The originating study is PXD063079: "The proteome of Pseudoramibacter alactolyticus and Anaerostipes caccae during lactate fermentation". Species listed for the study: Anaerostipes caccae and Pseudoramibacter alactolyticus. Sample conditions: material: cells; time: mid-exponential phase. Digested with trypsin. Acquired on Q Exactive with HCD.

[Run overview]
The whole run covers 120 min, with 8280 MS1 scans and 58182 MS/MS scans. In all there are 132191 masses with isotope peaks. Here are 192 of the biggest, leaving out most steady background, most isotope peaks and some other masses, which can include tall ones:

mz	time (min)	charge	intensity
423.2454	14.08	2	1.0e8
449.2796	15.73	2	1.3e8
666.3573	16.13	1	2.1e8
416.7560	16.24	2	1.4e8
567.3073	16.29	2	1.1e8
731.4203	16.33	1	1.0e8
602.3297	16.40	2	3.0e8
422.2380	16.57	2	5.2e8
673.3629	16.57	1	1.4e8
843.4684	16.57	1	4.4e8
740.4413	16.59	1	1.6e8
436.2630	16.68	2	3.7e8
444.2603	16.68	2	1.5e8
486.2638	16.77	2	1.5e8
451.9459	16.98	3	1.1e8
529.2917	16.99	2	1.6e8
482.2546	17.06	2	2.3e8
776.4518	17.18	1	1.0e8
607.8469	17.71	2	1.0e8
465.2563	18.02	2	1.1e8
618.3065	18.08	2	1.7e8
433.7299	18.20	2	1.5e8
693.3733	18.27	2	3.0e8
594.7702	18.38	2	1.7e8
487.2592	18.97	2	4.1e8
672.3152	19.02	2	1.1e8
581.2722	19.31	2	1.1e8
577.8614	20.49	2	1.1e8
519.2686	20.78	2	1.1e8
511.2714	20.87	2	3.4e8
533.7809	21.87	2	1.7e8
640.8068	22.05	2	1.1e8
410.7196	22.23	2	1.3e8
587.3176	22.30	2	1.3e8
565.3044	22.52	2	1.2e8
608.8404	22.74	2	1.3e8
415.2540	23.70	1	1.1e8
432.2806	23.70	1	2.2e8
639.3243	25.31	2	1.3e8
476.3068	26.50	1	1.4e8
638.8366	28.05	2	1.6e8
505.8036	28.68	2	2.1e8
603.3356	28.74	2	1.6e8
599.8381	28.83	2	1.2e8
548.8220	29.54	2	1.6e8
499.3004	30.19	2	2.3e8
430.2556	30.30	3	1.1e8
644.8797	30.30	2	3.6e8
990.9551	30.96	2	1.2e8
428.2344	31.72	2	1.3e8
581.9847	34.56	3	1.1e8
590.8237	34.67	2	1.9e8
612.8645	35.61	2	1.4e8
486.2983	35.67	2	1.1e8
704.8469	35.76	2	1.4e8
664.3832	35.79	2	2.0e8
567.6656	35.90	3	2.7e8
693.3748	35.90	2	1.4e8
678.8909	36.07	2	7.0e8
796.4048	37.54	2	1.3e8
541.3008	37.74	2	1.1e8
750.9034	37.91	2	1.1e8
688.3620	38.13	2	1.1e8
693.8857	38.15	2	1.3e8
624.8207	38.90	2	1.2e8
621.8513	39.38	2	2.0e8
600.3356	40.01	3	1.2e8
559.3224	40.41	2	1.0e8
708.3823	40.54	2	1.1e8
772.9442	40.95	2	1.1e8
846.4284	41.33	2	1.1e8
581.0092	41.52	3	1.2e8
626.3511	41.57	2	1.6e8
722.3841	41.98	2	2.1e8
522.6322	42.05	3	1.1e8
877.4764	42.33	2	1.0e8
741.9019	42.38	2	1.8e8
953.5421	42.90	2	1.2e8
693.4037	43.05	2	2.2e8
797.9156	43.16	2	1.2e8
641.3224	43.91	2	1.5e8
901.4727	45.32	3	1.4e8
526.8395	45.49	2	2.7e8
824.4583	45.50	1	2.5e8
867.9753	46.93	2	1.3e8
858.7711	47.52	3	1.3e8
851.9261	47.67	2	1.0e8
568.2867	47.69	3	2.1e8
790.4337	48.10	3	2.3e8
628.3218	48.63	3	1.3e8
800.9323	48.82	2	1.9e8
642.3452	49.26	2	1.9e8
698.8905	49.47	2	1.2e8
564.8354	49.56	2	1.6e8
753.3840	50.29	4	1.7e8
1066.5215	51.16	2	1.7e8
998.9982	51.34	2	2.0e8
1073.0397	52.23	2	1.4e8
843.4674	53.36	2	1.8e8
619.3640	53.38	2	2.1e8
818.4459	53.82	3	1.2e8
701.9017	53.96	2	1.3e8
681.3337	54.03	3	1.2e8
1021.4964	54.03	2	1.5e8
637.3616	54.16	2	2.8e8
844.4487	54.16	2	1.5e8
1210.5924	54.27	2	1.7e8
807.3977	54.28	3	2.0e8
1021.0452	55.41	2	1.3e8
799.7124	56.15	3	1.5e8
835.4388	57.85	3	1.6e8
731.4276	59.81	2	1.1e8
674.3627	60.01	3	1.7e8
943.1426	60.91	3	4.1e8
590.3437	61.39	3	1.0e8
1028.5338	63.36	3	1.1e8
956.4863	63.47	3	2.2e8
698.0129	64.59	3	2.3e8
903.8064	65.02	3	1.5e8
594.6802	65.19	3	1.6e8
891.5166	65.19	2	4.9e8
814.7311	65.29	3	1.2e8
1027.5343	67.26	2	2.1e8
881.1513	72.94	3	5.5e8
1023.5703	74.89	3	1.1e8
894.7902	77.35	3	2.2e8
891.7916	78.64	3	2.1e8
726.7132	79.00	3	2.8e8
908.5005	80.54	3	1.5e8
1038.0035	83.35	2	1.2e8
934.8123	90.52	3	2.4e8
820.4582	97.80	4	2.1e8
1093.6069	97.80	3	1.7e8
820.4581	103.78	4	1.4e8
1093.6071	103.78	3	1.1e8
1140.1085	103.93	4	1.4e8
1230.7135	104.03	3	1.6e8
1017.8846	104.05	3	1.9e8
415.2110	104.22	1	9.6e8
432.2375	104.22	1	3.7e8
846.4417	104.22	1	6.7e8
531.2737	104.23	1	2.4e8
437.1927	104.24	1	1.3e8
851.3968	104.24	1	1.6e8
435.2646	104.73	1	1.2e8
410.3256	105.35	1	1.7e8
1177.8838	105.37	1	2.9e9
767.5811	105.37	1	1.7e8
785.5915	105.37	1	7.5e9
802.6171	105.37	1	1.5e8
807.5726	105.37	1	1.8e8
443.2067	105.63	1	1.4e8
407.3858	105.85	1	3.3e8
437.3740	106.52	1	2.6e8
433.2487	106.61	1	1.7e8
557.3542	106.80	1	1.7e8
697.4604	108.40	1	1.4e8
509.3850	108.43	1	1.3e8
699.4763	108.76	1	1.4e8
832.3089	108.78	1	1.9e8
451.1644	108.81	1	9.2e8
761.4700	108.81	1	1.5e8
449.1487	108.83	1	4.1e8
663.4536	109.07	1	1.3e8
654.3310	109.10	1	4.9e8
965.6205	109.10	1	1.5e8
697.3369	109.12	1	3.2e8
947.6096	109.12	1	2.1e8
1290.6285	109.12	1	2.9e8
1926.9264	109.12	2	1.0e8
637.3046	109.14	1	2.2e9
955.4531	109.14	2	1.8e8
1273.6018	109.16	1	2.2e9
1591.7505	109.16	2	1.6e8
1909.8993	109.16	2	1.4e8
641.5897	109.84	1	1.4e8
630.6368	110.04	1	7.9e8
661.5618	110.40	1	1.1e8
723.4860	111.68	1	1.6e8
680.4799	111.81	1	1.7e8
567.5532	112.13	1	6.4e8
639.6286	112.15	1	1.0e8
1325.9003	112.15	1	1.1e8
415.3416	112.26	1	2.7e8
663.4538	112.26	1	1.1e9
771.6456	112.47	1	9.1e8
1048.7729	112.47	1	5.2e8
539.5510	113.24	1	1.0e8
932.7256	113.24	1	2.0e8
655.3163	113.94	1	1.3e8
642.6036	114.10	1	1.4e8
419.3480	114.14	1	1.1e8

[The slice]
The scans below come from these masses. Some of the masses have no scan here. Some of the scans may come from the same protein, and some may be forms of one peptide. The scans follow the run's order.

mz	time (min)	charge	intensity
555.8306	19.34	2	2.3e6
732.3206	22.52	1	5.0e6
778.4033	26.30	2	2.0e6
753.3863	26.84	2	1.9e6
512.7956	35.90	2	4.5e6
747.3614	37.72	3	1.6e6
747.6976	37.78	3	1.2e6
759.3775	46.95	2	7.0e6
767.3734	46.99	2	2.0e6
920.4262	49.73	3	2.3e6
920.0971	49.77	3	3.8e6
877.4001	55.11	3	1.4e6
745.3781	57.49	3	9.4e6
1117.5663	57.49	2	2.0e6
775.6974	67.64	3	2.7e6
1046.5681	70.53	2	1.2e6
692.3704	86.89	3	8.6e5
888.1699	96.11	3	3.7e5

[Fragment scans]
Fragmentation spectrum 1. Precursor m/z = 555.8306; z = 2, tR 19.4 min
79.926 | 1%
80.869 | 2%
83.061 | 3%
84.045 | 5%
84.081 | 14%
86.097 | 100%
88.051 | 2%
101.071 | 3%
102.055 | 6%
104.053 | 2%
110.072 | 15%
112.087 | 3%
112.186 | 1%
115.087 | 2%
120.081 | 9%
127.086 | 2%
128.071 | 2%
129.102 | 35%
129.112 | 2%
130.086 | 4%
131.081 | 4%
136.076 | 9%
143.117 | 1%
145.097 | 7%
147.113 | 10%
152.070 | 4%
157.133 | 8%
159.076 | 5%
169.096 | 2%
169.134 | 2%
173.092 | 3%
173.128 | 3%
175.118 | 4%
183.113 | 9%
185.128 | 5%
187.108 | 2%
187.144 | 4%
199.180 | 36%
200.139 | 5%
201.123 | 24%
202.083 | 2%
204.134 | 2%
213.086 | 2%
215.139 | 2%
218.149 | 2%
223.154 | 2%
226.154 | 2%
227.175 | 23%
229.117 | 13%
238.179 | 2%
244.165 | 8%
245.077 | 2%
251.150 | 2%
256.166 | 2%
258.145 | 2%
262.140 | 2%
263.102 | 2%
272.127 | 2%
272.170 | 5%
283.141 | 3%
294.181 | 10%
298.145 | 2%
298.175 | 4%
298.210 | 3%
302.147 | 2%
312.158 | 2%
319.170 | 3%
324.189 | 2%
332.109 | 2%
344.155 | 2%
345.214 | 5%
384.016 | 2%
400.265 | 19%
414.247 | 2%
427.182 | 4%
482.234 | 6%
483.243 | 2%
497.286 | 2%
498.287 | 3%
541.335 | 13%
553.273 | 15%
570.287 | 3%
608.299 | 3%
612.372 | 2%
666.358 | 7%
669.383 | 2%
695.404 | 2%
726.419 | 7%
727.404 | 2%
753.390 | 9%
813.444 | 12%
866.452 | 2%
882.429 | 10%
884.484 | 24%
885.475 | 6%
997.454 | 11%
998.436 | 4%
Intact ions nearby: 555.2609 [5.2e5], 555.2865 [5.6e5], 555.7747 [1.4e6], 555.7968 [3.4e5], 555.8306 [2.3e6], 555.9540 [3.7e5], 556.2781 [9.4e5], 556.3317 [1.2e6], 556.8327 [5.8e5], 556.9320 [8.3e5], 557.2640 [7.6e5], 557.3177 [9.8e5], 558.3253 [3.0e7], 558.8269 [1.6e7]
Proposed peptide: LLASGGAPVTPK
ID confidence: 99%
Other candidates: none found
Annotated peaks:
| m/z | ion |
|---|---|
| 84.081 | immonium K-NH3 |
| 86.097 | immonium L/I |
| 129.102 | y1-H2O |
| 130.086 | y1-NH3 |
| 147.113 | y1 |
| 199.180 | a2 |
| 202.083 | internal SGG |
| 226.154 | y2-H2O |
| 227.175 | b2 |
| 244.165 | y2 |
| 283.141 | internal GGAP |
| 298.175 | y6-NH3 2+ |
| 298.210 | b3 |
| 345.214 | y3 |
| 541.335 | y5 |
| 612.372 | y6 |
| 726.419 | y8 |
| 813.444 | y9 |
| 884.484 | y10 |

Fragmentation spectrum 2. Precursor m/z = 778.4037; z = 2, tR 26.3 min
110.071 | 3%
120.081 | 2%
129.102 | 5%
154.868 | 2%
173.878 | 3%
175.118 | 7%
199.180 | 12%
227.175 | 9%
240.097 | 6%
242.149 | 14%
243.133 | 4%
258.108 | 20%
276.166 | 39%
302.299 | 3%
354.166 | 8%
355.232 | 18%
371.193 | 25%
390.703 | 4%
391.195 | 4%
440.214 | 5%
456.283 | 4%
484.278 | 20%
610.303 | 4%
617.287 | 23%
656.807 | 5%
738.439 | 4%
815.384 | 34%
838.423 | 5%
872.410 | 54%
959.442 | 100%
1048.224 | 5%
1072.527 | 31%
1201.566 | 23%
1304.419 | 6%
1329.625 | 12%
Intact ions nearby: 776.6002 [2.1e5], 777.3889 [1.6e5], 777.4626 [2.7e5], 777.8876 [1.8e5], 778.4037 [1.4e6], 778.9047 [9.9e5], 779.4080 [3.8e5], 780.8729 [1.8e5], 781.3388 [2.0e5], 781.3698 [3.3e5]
Proposed peptide: ILQELSGPTPEDTR
ID confidence: 99%
Other candidates: none found
Annotated peaks:
| m/z | ion |
|---|---|
| 175.118 | y1 |
| 199.180 | a2 |
| 227.175 | b2 |
| 240.097 | internal QE-H2O |
| 242.149 | internal LQ |
| 243.133 | internal EL |
| 258.108 | internal QE |
| 276.166 | y2 |
| 355.232 | b3 |
| 371.193 | internal LQE |
| 391.195 | y3 |
| 456.283 | a4 |
| 484.278 | b4 |
| 617.287 | y5 |
| 656.807 | y12-NH3 2+ |
| 815.384 | y7 |
| 872.410 | y8 |
| 959.442 | y9 |
| 1072.527 | y10 |
| 1201.566 | y11 |
| 1329.625 | y12 |

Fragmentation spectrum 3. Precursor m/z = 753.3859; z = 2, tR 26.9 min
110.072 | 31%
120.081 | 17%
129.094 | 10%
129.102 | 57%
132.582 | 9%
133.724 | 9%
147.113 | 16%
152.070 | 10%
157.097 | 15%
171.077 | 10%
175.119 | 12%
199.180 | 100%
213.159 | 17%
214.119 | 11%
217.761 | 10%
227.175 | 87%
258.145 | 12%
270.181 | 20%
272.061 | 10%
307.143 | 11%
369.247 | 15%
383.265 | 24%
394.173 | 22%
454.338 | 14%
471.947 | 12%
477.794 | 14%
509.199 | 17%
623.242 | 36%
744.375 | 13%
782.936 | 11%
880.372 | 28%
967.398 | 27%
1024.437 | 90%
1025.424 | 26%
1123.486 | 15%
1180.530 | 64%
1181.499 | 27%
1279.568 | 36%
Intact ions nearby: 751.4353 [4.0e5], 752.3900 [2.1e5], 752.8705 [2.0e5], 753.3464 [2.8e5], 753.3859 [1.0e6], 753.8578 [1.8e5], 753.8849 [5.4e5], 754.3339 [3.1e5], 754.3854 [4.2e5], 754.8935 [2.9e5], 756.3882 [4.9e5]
Proposed peptide: LIVGVGSGSINDSC(cam)K
ID confidence: 99%
Other candidates: none found
Annotated peaks:
| m/z | ion |
|---|---|
| 129.102 | y1-H2O |
| 147.113 | y1 |
| 157.097 | internal VG |
| 199.180 | a2 |
| 213.159 | internal IV |
| 214.119 | internal GVG |
| 227.175 | b2 |
| 258.145 | internal GSI |
| 270.181 | internal IVG |
| 307.143 | y2 |
| 369.247 | internal IVGV |
| 383.265 | b4 |
| 394.173 | y3 |
| 509.199 | y4 |
| 623.242 | y5 |
| 744.375 | precursor-H2O 2+ |
| 880.372 | y8 |
| 967.398 | y9 |
| 1024.437 | y10 |
| 1123.486 | y11 |
| 1180.530 | y12 |

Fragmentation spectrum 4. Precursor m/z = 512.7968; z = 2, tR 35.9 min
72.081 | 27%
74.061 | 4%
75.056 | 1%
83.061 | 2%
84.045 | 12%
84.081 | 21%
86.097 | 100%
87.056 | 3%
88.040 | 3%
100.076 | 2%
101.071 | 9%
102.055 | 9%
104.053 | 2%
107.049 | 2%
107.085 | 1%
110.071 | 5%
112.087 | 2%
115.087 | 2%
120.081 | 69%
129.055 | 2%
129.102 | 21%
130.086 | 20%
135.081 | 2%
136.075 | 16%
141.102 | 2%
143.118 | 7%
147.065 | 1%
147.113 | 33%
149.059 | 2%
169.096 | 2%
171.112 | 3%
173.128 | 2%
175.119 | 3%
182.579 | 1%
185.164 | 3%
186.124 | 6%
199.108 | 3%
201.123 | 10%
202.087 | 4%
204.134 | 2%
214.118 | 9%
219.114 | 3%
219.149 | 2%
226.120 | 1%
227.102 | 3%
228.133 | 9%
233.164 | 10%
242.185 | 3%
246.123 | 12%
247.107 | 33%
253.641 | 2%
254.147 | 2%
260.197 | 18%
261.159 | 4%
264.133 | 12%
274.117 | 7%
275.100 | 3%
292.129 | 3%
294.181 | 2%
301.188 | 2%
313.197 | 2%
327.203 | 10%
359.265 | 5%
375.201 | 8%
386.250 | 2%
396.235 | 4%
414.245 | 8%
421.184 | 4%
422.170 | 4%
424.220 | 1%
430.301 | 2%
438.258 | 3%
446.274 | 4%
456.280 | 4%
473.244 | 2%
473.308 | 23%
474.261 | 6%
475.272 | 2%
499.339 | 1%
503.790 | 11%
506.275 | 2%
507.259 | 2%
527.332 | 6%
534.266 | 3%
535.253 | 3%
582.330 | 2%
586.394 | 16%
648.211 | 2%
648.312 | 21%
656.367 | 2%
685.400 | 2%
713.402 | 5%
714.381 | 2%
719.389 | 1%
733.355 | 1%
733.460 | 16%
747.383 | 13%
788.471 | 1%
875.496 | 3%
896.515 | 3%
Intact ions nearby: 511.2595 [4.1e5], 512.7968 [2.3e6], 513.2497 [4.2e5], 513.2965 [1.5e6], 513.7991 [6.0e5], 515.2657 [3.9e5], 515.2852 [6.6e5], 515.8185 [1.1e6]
Proposed peptide: QYFINVIK
ID confidence: 99%
Other candidates: none found
Annotated peaks:
| m/z | ion |
|---|---|
| 72.081 | immonium V |
| 84.045 | immonium Q-NH3 |
| 84.081 | immonium K-NH3 |
| 86.097 | immonium L/I |
| 87.056 | immonium N |
| 101.071 | a1 |
| 120.081 | immonium F |
| 129.102 | y1-H2O |
| 130.086 | y1-NH3 |
| 136.075 | immonium Y |
| 147.113 | y1 |
| 186.124 | internal NV-CO |
| 214.118 | internal NV |
| 228.133 | internal IN |
| 233.164 | internal FI-CO |
| 242.185 | y2-H2O |
| 260.197 | y2 |
| 261.159 | internal FI |
| 264.133 | a2 |
| 274.117 | b2-H2O |
| 275.100 | b2-NH3 |
| 292.129 | b2 |
| 327.203 | internal INV |
| 359.265 | y3 |
| 375.201 | internal FIN |
| 421.184 | b3-H2O |
| 422.170 | b3-NH3 |
| 424.220 | internal YFI |
| 456.280 | y4-NH3 |
| 473.308 | y4 |
| 503.790 | precursor-H2O 2+ |
| 534.266 | b4-H2O |
| 535.253 | b4-NH3 |
| 586.394 | y5 |
| 648.312 | b5-H2O |
| 733.460 | y6 |
| 747.383 | b6-H2O |
| 896.515 | y7 |

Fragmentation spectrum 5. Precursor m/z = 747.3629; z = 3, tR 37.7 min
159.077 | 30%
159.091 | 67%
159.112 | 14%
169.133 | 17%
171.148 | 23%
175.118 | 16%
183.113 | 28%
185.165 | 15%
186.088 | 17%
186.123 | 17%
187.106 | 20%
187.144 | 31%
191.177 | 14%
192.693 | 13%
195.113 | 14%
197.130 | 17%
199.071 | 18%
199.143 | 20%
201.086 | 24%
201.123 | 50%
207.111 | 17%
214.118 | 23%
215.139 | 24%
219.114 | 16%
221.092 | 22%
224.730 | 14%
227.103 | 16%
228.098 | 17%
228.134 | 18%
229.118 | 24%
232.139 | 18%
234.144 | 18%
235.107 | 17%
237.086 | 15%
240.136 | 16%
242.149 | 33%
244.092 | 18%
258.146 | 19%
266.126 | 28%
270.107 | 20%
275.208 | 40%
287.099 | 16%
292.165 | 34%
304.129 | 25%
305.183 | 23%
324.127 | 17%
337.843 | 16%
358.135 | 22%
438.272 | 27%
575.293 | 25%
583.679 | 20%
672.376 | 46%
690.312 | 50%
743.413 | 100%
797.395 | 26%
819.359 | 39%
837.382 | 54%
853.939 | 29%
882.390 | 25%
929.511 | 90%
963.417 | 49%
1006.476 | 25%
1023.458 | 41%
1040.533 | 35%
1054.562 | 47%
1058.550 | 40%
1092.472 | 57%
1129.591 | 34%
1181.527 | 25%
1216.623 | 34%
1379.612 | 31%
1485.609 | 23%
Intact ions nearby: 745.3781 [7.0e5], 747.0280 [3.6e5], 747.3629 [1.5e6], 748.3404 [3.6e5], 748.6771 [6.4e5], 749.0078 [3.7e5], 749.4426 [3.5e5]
Proposed peptide: EVGAHVDEWSAESVASFYKK isolated at M+1
ID confidence: 99%
Other candidates: none found
Annotated peaks:
| m/z | ion |
|---|---|
| 159.077 | internal SA |
| 159.091 | immonium W |
| 159.112 | internal SV-CO |
| 187.106 | internal SV |
| 201.086 | internal AE |
| 201.123 | a2 |
| 207.111 | internal SF-CO |
| 228.134 | internal VGA |
| 229.118 | b2 |
| 235.107 | internal SF |
| 258.146 | a3 |
| 266.126 | internal GAH |
| 275.208 | y2 |
| 292.165 | internal YK |
| 438.272 | y3 |
| 575.293 | b6-H2O |
| 672.376 | y5 |
| 690.312 | b7-H2O |
| 743.413 | y6 |
| 819.359 | b8-H2O |
| 837.382 | b8 |
| 929.511 | y8 |
| 1023.458 | b9 |
| 1040.533 | y9-H2O |
| 1058.550 | y9 |
| 1092.472 | b10-H2O |
| 1129.591 | y10 |
| 1181.527 | b11 |
| 1216.623 | y11 |
| 1379.612 | b13-H2O |

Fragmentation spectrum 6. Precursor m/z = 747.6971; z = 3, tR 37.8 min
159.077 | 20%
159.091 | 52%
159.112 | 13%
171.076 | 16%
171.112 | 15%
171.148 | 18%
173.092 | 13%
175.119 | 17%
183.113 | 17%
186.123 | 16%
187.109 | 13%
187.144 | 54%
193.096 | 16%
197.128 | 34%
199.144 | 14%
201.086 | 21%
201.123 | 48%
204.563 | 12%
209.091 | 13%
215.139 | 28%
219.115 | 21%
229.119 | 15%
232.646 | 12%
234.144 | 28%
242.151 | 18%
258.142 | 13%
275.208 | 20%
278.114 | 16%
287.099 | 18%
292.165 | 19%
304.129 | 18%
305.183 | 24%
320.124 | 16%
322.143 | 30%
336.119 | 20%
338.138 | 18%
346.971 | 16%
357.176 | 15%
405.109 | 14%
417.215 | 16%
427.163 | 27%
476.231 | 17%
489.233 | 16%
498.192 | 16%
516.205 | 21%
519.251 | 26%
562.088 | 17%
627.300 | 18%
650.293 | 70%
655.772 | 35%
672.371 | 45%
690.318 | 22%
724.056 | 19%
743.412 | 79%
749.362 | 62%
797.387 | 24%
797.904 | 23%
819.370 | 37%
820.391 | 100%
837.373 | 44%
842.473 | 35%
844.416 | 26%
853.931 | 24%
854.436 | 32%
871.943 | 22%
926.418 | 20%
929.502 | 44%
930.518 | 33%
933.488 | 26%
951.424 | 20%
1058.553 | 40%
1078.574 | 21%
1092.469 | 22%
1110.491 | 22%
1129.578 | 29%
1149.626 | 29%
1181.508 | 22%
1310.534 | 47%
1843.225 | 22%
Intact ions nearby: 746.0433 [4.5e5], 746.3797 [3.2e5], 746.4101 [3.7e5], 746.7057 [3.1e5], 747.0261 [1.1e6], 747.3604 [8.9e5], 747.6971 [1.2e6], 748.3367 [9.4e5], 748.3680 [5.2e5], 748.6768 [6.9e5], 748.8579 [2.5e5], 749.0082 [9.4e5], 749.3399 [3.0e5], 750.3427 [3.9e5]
Proposed peptide: EVGAHVDEWSAESVASFYKK isolated at M+2
ID confidence: 99%
Other candidates: none found
Annotated peaks:
| m/z | ion |
|---|---|
| 159.091 | immonium W |
| 201.123 | a2 |
| 229.119 | b2 |
| 258.142 | a3 |
| 275.208 | y2 |
| 357.176 | b4 |
| 476.231 | b5-H2O |
| 672.371 | y5 |
| 690.318 | b7-H2O |
| 743.412 | y6 |
| 819.370 | b8-H2O |
| 837.373 | b8 |
| 842.473 | y7 |
| 929.502 | y8 |
| 1058.553 | y9 |
| 1092.469 | b10-H2O |
| 1110.491 | b10 |
| 1129.578 | y10 |
| 1181.508 | b11 |

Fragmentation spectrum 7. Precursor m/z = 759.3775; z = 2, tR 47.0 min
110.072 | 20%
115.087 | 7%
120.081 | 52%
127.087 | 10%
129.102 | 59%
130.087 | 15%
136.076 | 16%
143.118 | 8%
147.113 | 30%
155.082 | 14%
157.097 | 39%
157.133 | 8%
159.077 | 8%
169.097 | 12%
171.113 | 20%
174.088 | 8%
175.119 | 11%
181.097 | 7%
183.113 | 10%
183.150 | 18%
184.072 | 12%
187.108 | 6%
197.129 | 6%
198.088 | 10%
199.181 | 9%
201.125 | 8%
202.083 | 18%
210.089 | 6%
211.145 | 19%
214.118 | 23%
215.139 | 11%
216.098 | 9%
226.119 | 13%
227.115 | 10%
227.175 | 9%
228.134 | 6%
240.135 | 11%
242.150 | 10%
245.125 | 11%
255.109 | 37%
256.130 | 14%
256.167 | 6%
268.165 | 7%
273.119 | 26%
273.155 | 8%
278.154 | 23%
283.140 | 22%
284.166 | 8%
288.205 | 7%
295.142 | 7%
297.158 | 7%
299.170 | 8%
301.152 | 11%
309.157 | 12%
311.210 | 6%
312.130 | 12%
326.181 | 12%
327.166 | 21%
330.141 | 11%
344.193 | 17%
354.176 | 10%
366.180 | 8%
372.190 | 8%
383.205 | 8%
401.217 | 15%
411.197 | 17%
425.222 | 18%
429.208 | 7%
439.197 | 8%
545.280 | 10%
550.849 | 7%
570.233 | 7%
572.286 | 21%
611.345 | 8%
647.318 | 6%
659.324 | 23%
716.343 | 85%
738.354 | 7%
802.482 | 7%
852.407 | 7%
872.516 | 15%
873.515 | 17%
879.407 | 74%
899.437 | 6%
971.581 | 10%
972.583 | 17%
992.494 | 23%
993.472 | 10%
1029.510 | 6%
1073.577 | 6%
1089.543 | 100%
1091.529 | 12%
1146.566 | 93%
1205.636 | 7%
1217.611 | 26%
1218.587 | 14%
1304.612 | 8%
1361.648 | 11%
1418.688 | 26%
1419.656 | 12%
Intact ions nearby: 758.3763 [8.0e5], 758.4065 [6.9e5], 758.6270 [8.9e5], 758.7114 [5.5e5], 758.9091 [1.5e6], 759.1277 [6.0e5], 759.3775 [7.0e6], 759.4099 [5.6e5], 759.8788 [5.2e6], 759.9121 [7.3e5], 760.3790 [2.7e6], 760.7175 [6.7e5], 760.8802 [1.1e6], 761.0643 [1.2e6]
Proposed peptide: VGGSAGPLYGSFFMK
ID confidence: 99%
Other candidates: none found
Annotated peaks:
| m/z | ion |
|---|---|
| 120.081 | immonium F |
| 127.087 | internal GP-CO |
| 129.102 | a2 |
| 130.087 | y1-NH3 |
| 136.076 | immonium Y |
| 147.113 | y1 |
| 155.082 | internal GP |
| 157.097 | b2 |
| 159.077 | internal SA |
| 183.150 | internal PL-CO |
| 184.072 | internal GGS-H2O |
| 198.088 | internal GSA-H2O |
| 202.083 | internal GGS |
| 211.145 | internal PL |
| 214.118 | b3 |
| 216.098 | internal GSA |
| 226.119 | internal AGP |
| 268.165 | internal GPL |
| 273.119 | internal GGSA |
| 273.155 | a4 |
| 278.154 | y2 |
| 283.140 | b4-H2O |
| 295.142 | internal FF |
| 301.152 | b4 |
| 344.193 | a5 |
| 354.176 | b5-H2O |
| 372.190 | b5 |
| 401.217 | a6 |
| 411.197 | b6-H2O |
| 425.222 | y3 |
| 429.208 | b6 |
| 439.197 | internal GSFF |
| 545.280 | y9 2+ |
| 572.286 | y4 |
| 659.324 | y5 |
| 716.343 | y6 |
| 879.407 | y7 |
| 992.494 | y8 |
| 1089.543 | y9 |
| 1146.566 | y10 |
| 1217.611 | y11 |
| 1304.612 | y12 |
| 1361.648 | y13 |
| 1418.688 | y14 |

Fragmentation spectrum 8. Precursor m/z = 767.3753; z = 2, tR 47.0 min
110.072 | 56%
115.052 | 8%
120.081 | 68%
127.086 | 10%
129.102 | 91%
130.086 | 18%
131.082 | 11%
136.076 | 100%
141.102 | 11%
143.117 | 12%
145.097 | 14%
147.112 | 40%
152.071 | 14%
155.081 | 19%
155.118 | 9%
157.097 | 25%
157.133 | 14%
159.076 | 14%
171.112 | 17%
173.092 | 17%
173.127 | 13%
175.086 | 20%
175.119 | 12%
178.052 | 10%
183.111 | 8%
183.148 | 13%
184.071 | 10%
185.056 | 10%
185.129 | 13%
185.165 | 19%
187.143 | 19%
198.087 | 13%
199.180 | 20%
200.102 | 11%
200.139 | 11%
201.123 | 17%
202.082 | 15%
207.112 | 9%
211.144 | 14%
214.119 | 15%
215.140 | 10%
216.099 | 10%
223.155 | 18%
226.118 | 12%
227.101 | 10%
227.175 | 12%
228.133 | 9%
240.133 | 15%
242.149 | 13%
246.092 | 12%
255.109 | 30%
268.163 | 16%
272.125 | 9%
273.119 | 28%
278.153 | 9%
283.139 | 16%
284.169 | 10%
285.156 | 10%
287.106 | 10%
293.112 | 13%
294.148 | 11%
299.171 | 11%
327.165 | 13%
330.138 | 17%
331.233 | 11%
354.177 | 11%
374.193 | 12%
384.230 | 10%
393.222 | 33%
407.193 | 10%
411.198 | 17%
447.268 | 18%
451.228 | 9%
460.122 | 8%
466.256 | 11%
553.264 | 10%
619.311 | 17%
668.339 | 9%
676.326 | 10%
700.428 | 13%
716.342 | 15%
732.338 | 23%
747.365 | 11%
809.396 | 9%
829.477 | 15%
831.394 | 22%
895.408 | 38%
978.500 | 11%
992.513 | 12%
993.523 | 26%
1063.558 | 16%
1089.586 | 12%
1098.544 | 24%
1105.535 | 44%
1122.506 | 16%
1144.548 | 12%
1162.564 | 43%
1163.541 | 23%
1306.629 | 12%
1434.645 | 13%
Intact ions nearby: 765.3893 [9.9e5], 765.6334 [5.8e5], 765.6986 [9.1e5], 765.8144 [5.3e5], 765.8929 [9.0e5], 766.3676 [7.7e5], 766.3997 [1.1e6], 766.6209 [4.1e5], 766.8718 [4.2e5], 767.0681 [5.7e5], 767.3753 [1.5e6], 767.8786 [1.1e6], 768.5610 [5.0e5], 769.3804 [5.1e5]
Compared with scan 7, the neutral mass is about 16.00 Da heavier. Shared peaks include scan 7's b2, b3 and y1. Shifted by that mass, divided by the ion's charge: that scan's y2 to 294.148, y6 to 732.338, y7 to 895.408, y9 to 1105.535, y9 2+ to 553.264.
Proposed peptide: VGGSAGPLYGSFFM(ox)K
ID confidence: 99%
Other candidates: none found
Annotated peaks:
| m/z | ion |
|---|---|
| 120.081 | immonium F |
| 129.102 | a2 |
| 130.086 | y1-NH3 |
| 136.076 | immonium Y |
| 147.112 | y1 |
| 157.097 | b2 |
| 184.071 | internal GGS-H2O |
| 198.087 | internal GSA-H2O |
| 202.082 | internal GGS |
| 214.119 | b3 |
| 216.099 | internal GSA |
| 226.118 | internal AGP |
| 268.163 | internal GPL |
| 273.119 | internal GGSA |
| 283.139 | b4-H2O |
| 294.148 | y2 |
| 354.177 | b5-H2O |
| 411.198 | b6-H2O |
| 553.264 | y9 2+ |
| 668.339 | y6-CH4SO |
| 732.338 | y6 |
| 895.408 | y7 |
| 1105.535 | y9 |
| 1144.548 | y10-H2O |
| 1162.564 | y10 |
| 1434.645 | y14 |

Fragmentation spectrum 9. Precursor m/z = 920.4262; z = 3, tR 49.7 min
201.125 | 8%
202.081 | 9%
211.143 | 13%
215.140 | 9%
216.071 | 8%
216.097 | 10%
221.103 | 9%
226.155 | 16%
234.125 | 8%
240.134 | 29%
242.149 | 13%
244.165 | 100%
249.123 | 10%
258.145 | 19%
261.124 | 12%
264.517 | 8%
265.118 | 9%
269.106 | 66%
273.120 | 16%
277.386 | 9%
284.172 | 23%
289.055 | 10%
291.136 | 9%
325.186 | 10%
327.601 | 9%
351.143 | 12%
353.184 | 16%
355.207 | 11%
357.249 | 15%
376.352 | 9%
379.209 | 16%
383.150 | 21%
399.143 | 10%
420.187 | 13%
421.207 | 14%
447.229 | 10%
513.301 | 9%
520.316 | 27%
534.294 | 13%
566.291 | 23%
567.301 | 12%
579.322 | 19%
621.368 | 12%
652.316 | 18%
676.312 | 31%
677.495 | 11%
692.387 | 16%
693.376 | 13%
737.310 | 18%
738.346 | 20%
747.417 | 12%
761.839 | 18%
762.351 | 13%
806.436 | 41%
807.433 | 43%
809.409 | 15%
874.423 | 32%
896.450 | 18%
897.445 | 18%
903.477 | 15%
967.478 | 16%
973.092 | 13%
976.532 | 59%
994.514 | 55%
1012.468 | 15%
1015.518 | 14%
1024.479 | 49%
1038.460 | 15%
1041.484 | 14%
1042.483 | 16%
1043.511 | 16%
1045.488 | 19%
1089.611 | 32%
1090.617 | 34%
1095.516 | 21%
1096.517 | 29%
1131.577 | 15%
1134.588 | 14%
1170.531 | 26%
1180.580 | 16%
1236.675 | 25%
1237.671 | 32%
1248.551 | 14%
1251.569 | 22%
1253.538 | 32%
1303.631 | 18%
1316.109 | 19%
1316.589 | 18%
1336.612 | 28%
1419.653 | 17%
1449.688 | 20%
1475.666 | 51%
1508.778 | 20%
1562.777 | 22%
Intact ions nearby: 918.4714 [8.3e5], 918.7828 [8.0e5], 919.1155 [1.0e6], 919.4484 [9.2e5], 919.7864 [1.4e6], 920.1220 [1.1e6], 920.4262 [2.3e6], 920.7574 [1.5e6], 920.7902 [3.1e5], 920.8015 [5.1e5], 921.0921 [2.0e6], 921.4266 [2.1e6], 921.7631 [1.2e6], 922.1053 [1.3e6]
Proposed peptide: KEYFTDLDSAIGDGDHGMNLSIGFR isolated at M+1
ID confidence: 30%
Other candidates: none found
Annotated peaks:
| m/z | ion |
|---|---|
| 240.134 | b2-H2O |
| 242.149 | internal AIG |
| 258.145 | b2 |
| 379.209 | y3 |
| 421.207 | b3 |
| 566.291 | y10 2+ |
| 579.322 | y5 |
| 652.316 | y12 2+ |
| 738.346 | y14 2+ |
| 897.445 | b7 |
| 994.514 | y9 |
| 1012.468 | b8 |
| 1045.488 | y20 2+ |
| 1131.577 | y10 |
| 1170.531 | b10 |
| 1303.631 | y12 |
| 1475.666 | y14 |

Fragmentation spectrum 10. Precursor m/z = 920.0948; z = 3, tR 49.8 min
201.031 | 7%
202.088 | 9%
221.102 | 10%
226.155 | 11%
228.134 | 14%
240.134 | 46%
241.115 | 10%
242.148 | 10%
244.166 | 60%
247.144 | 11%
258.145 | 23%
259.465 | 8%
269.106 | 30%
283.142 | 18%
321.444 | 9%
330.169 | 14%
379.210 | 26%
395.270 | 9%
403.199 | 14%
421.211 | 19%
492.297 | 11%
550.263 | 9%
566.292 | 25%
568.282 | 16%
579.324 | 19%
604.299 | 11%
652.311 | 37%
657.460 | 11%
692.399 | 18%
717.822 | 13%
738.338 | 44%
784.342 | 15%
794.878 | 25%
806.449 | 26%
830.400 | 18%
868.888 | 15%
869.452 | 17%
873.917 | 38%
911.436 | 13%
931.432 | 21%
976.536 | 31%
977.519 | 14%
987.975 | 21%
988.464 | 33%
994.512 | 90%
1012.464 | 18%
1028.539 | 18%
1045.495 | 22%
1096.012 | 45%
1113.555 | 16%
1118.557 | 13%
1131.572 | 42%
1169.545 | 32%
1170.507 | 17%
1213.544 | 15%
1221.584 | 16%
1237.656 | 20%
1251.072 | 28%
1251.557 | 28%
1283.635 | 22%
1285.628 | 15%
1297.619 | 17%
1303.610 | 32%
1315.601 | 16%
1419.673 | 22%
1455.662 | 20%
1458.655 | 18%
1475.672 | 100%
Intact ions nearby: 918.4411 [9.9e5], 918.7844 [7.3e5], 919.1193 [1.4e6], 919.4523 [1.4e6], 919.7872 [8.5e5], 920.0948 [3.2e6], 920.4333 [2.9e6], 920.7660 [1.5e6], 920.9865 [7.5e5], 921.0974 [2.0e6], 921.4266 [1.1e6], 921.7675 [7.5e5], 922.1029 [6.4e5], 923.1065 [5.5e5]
Proposed peptide: KEYFTDLDSAIGDGDHGMNLSIGFR
ID confidence: 99%
Other candidates: none found
Annotated peaks:
| m/z | ion |
|---|---|
| 228.134 | internal NL |
| 240.134 | b2-H2O |
| 241.115 | b2-NH3 |
| 242.148 | internal AIG |
| 258.145 | b2 |
| 330.169 | internal TDL |
| 379.210 | y3 |
| 403.199 | b3-H2O |
| 421.211 | b3 |
| 492.297 | y4 |
| 550.263 | b4-H2O |
| 566.292 | y10 2+ |
| 568.282 | b4 |
| 579.324 | y5 |
| 652.311 | y12 2+ |
| 692.399 | y6 |
| 738.338 | y14 2+ |
| 784.342 | b6 |
| 794.878 | y15 2+ |
| 806.449 | y7 |
| 830.400 | y16 2+ |
| 873.917 | y17 2+ |
| 931.432 | y18 2+ |
| 987.975 | y19 2+ |
| 994.512 | y9 |
| 1012.464 | b8 |
| 1045.495 | y20 2+ |
| 1096.012 | y21 2+ |
| 1113.555 | y10-H2O |
| 1131.572 | y10 |
| 1169.545 | y22 2+ |
| 1251.072 | y23 2+ |
| 1283.635 | b11 |
| 1285.628 | y12-H2O |
| 1303.610 | y12 |
| 1315.601 | y24 2+ |
| 1455.662 | b13 |
| 1458.655 | y14-NH3 |
| 1475.672 | y14 |

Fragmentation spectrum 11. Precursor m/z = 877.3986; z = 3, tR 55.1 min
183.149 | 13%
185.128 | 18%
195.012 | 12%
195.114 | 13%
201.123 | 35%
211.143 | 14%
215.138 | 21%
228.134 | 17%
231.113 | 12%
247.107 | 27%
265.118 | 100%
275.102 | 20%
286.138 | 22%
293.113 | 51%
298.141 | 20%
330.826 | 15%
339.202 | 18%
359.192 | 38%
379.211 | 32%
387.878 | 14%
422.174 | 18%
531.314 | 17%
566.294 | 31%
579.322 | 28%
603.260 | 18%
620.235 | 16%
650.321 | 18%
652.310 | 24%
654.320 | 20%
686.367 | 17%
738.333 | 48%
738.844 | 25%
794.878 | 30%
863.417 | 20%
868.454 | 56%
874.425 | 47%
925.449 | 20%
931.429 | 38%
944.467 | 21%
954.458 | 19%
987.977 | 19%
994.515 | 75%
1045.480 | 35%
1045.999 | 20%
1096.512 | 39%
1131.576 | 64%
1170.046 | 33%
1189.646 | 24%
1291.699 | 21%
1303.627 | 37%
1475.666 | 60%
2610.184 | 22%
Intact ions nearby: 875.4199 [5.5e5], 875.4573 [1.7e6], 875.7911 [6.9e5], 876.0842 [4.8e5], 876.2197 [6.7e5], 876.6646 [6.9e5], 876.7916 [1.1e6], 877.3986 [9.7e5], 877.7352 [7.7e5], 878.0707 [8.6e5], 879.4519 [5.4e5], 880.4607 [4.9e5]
Against scan 10, the neutral mass is about 128.09 Da lighter. Shared peaks include that scan's y12, y12 2+, y14, y14 2+, y15 2+, y18 2+, y19 2+ and y20 2+. Moved by the same mass: scan 10's b3 to 293.113 (b2 here).
Proposed peptide: EYFTDLDSAIGDGDHGMNLSIGFR
ID confidence: 90%
Other candidates: none found
Annotated peaks:
| m/z | ion |
|---|---|
| 185.128 | internal AI |
| 201.123 | internal LS |
| 228.134 | internal NL |
| 265.118 | a2 |
| 275.102 | b2-H2O |
| 286.138 | internal IGD |
| 293.113 | b2 |
| 379.211 | y3 |
| 422.174 | b3-H2O |
| 566.294 | y10 2+ |
| 579.322 | y5 |
| 652.310 | y12 2+ |
| 738.333 | y14 2+ |
| 794.878 | y15 2+ |
| 931.429 | y18 2+ |
| 987.977 | y19 2+ |
| 994.515 | y9 |
| 1045.480 | y20 2+ |
| 1131.576 | y10 |
| 1303.627 | y12 |
| 1475.666 | y14 |

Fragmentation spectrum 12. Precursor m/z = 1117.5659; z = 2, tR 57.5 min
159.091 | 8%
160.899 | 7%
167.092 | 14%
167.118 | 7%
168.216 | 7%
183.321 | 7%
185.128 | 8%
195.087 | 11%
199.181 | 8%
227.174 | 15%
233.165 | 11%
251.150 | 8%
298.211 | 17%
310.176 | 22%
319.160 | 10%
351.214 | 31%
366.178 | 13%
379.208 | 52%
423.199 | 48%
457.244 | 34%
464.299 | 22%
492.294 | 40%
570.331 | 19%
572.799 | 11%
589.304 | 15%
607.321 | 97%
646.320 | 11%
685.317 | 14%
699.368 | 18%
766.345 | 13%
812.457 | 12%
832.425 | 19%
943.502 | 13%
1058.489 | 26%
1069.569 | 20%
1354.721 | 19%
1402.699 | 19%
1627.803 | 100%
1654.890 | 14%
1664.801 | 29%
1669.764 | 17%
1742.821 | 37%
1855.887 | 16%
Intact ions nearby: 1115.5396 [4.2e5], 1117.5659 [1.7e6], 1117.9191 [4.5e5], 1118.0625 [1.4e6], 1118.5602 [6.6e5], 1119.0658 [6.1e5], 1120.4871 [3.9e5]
Proposed peptide: AIGHLDPGAASTAEMLEIFYK
ID confidence: 99%
Other candidates: none found
Annotated peaks:
| m/z | ion |
|---|---|
| 167.092 | internal GH-CO |
| 167.118 | b2-H2O |
| 185.128 | b2 |
| 195.087 | internal GH |
| 251.150 | internal HL |
| 310.176 | y2 |
| 351.214 | a4 |
| 366.178 | internal HLD |
| 379.208 | b4 |
| 423.199 | internal GHLD |
| 457.244 | y3 |
| 464.299 | a5 |
| 492.294 | b5 |
| 570.331 | y4 |
| 572.799 | b13-H2O 2+ |
| 589.304 | b6-H2O |
| 607.321 | b6 |
| 646.320 | b14 2+ |
| 699.368 | y5 |
| 812.457 | y6 |
| 832.425 | b9 |
| 943.502 | y7 |
| 1402.699 | y12 |
| 1627.803 | y15 |
| 1664.801 | b17 |
| 1742.821 | y16 |
| 1855.887 | y17 |

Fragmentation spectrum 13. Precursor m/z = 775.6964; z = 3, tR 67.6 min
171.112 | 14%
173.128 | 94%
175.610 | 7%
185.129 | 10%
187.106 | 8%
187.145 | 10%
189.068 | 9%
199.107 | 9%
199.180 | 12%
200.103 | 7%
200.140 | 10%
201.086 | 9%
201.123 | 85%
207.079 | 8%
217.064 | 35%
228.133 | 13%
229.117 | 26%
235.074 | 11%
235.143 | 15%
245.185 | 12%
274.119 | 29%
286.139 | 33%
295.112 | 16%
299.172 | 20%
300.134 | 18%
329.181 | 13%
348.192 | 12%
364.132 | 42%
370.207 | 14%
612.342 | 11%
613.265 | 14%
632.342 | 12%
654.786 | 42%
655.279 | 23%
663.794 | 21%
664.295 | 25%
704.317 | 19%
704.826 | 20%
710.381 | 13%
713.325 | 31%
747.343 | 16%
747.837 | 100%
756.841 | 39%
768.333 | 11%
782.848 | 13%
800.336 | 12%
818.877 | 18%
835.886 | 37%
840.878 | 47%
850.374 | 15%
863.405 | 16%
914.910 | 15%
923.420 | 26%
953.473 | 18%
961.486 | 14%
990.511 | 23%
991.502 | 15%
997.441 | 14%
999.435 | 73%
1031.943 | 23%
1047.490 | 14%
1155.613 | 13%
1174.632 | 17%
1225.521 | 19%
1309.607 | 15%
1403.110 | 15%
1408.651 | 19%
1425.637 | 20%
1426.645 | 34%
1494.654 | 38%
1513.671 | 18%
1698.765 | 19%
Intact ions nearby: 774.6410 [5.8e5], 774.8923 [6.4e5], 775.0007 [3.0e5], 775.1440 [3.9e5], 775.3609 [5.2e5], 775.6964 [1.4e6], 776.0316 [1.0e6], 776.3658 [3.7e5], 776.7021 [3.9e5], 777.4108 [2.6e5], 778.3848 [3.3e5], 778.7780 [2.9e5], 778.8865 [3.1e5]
Proposed peptide: not identified

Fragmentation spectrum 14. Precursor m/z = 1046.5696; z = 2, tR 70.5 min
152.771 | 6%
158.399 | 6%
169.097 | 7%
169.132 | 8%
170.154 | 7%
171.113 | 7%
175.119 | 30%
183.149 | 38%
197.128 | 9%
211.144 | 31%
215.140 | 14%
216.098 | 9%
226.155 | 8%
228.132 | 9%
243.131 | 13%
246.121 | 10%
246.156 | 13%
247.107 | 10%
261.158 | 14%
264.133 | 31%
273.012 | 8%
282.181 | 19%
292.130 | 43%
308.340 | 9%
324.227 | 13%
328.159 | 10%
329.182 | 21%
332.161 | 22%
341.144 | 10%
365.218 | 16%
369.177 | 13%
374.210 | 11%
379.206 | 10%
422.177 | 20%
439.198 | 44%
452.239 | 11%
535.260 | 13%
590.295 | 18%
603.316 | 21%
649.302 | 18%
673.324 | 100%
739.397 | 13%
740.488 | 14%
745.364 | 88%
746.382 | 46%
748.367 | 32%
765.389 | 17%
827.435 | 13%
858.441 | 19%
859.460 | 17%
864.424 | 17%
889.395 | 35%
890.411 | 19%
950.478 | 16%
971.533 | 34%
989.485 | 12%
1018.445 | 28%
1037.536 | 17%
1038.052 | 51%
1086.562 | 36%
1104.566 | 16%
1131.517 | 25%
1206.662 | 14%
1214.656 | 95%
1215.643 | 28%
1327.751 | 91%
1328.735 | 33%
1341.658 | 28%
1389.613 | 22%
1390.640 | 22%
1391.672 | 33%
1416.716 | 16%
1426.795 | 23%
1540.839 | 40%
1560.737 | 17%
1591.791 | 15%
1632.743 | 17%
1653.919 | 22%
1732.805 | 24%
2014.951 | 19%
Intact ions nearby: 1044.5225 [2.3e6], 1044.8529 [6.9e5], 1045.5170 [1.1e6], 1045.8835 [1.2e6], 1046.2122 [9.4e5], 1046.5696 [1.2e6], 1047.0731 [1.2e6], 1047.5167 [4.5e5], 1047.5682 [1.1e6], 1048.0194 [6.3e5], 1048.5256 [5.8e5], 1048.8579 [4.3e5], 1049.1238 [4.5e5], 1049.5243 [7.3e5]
Compared with scan 4, this peptide measures about 1067.55 Da heavier. The peaks in common include that scan's b2. Shifted by that mass: that scan's y1 to 1214.656 (y10 here), y2 to 1327.751 (y11 here), y3 to 1426.795 (y12 here), y4 to 1540.839 (y13 here), y5 to 1653.919 (y14 here).
Proposed peptide: QYFINVIKDLIPWSEAR
ID confidence: 99%
Other candidates: none found
Annotated peaks:
| m/z | ion |
|---|---|
| 175.119 | y1 |
| 183.149 | internal IP-CO |
| 211.144 | internal IP |
| 228.132 | internal IN |
| 246.156 | y2 |
| 261.158 | internal FI |
| 264.133 | a2 |
| 292.130 | b2 |
| 324.227 | internal LIP |
| 422.177 | b3-NH3 |
| 439.198 | b3 |
| 535.260 | b4-NH3 |
| 649.302 | b5-NH3 |
| 745.364 | y6 |
| 748.367 | b6-NH3 |
| 765.389 | b6 |
| 858.441 | y7 |
| 859.460 | b14 2+ |
| 971.533 | y8 |
| 1038.052 | precursor-NH3 2+ |
| 1086.562 | y9 |
| 1104.566 | b9-NH3 |
| 1214.656 | y10 |
| 1327.751 | y11 |
| 1426.795 | y12 |
| 1540.839 | y13 |
| 1653.919 | y14 |

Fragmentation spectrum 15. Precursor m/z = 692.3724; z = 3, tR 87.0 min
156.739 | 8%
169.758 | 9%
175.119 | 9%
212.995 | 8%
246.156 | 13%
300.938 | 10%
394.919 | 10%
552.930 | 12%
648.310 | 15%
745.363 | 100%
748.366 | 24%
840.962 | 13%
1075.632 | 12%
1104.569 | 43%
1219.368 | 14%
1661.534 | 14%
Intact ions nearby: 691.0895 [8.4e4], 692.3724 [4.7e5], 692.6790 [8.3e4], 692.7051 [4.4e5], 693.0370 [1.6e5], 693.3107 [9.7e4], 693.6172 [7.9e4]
Relative to scan 14, the neutral mass is about 17.03 Da lighter. Recurring here: scan 14's y1, y2 and y6. Moved by the same mass: scan 14's b6 to 748.366.
Proposed peptide: (pyro)-QYFINVIKDLIPWSEAR
ID confidence: 90%
Other candidates: none found
Annotated peaks:
| m/z | ion |
|---|---|
| 175.119 | y1 |
| 246.156 | y2 |
| 648.310 | y5 |
| 745.363 | y6 |
| 748.366 | b6 |
| 1104.569 | b9 |

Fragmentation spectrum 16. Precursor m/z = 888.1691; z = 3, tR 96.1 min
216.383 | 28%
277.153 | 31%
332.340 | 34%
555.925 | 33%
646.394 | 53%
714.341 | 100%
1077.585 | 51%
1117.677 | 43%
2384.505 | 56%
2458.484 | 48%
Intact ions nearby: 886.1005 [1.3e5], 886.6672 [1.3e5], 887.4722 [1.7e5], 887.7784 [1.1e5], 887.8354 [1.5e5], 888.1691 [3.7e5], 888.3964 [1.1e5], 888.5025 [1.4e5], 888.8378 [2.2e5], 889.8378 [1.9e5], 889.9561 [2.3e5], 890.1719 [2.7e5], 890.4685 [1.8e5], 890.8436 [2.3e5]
Proposed peptide: RDEEAIKYLIEALTLTGVAMALIK isolated at M+1
ID confidence: 60%
Other candidates: none found
Annotated peaks:
| m/z | ion |
|---|---|
| 277.153 | internal YL |
| 646.394 | y6 |
| 714.341 | b6 |
| 1117.677 | y11 |

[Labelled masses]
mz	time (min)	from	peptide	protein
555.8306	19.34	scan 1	LLASGGAPVTPK	3-dehydroquinate synthase (E6MHY0)
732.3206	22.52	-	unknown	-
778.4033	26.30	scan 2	ILQELSGPTPEDTR	3-dehydroquinate synthase (E6MHY0)
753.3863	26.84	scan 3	LIVGVGSGSINDSC(cam)K	3-dehydroquinate synthase (E6MHY0)
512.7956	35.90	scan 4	QYFINVIK	dhaL
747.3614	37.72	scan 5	EVGAHVDEWSAESVASFYKK isolated at M+1	dhaL
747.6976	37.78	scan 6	EVGAHVDEWSAESVASFYKK isolated at M+2	dhaL
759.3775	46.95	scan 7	VGGSAGPLYGSFFMK	dhaL
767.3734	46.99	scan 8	VGGSAGPLYGSFFM(ox)K	dhaL
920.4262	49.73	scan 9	KEYFTDLDSAIGDGDHGMNLSIGFR isolated at M+1 (only a guess)	dhaL, if the peptide is right
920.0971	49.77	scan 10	KEYFTDLDSAIGDGDHGMNLSIGFR	dhaL
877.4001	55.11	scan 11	EYFTDLDSAIGDGDHGMNLSIGFR	dhaL
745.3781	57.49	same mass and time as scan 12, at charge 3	AIGHLDPGAASTAEMLEIFYK	dhaL
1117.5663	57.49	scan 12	AIGHLDPGAASTAEMLEIFYK	dhaL
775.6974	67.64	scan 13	unknown	-
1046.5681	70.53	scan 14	QYFINVIKDLIPWSEAR	dhaL
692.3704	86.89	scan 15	(pyro)-QYFINVIKDLIPWSEAR	dhaL
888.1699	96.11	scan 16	RDEEAIKYLIEALTLTGVAMALIK isolated at M+1 (uncertain)	3-dehydroquinate synthase (E6MHY0), if the peptide is right

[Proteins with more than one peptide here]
- Scans 1, 2 and 3: 3 peptides of 3-dehydroquinate synthase (HMP0721_1685, E6MHY0). These scans cover residues 103-131 and 337-348 of its 396 residues. Scan 16 may belong here too.
- Scans 4, 5, 6, 7, 8, 10, 11, 12, 14 and 15: 7 peptides of phosphoenolpyruvate--glycerone phosphotransferase (dhaL, E6MG44). These scans cover residues 8-69, 78-92 and 191-211 of its 216 residues. Scan 9 may belong here too.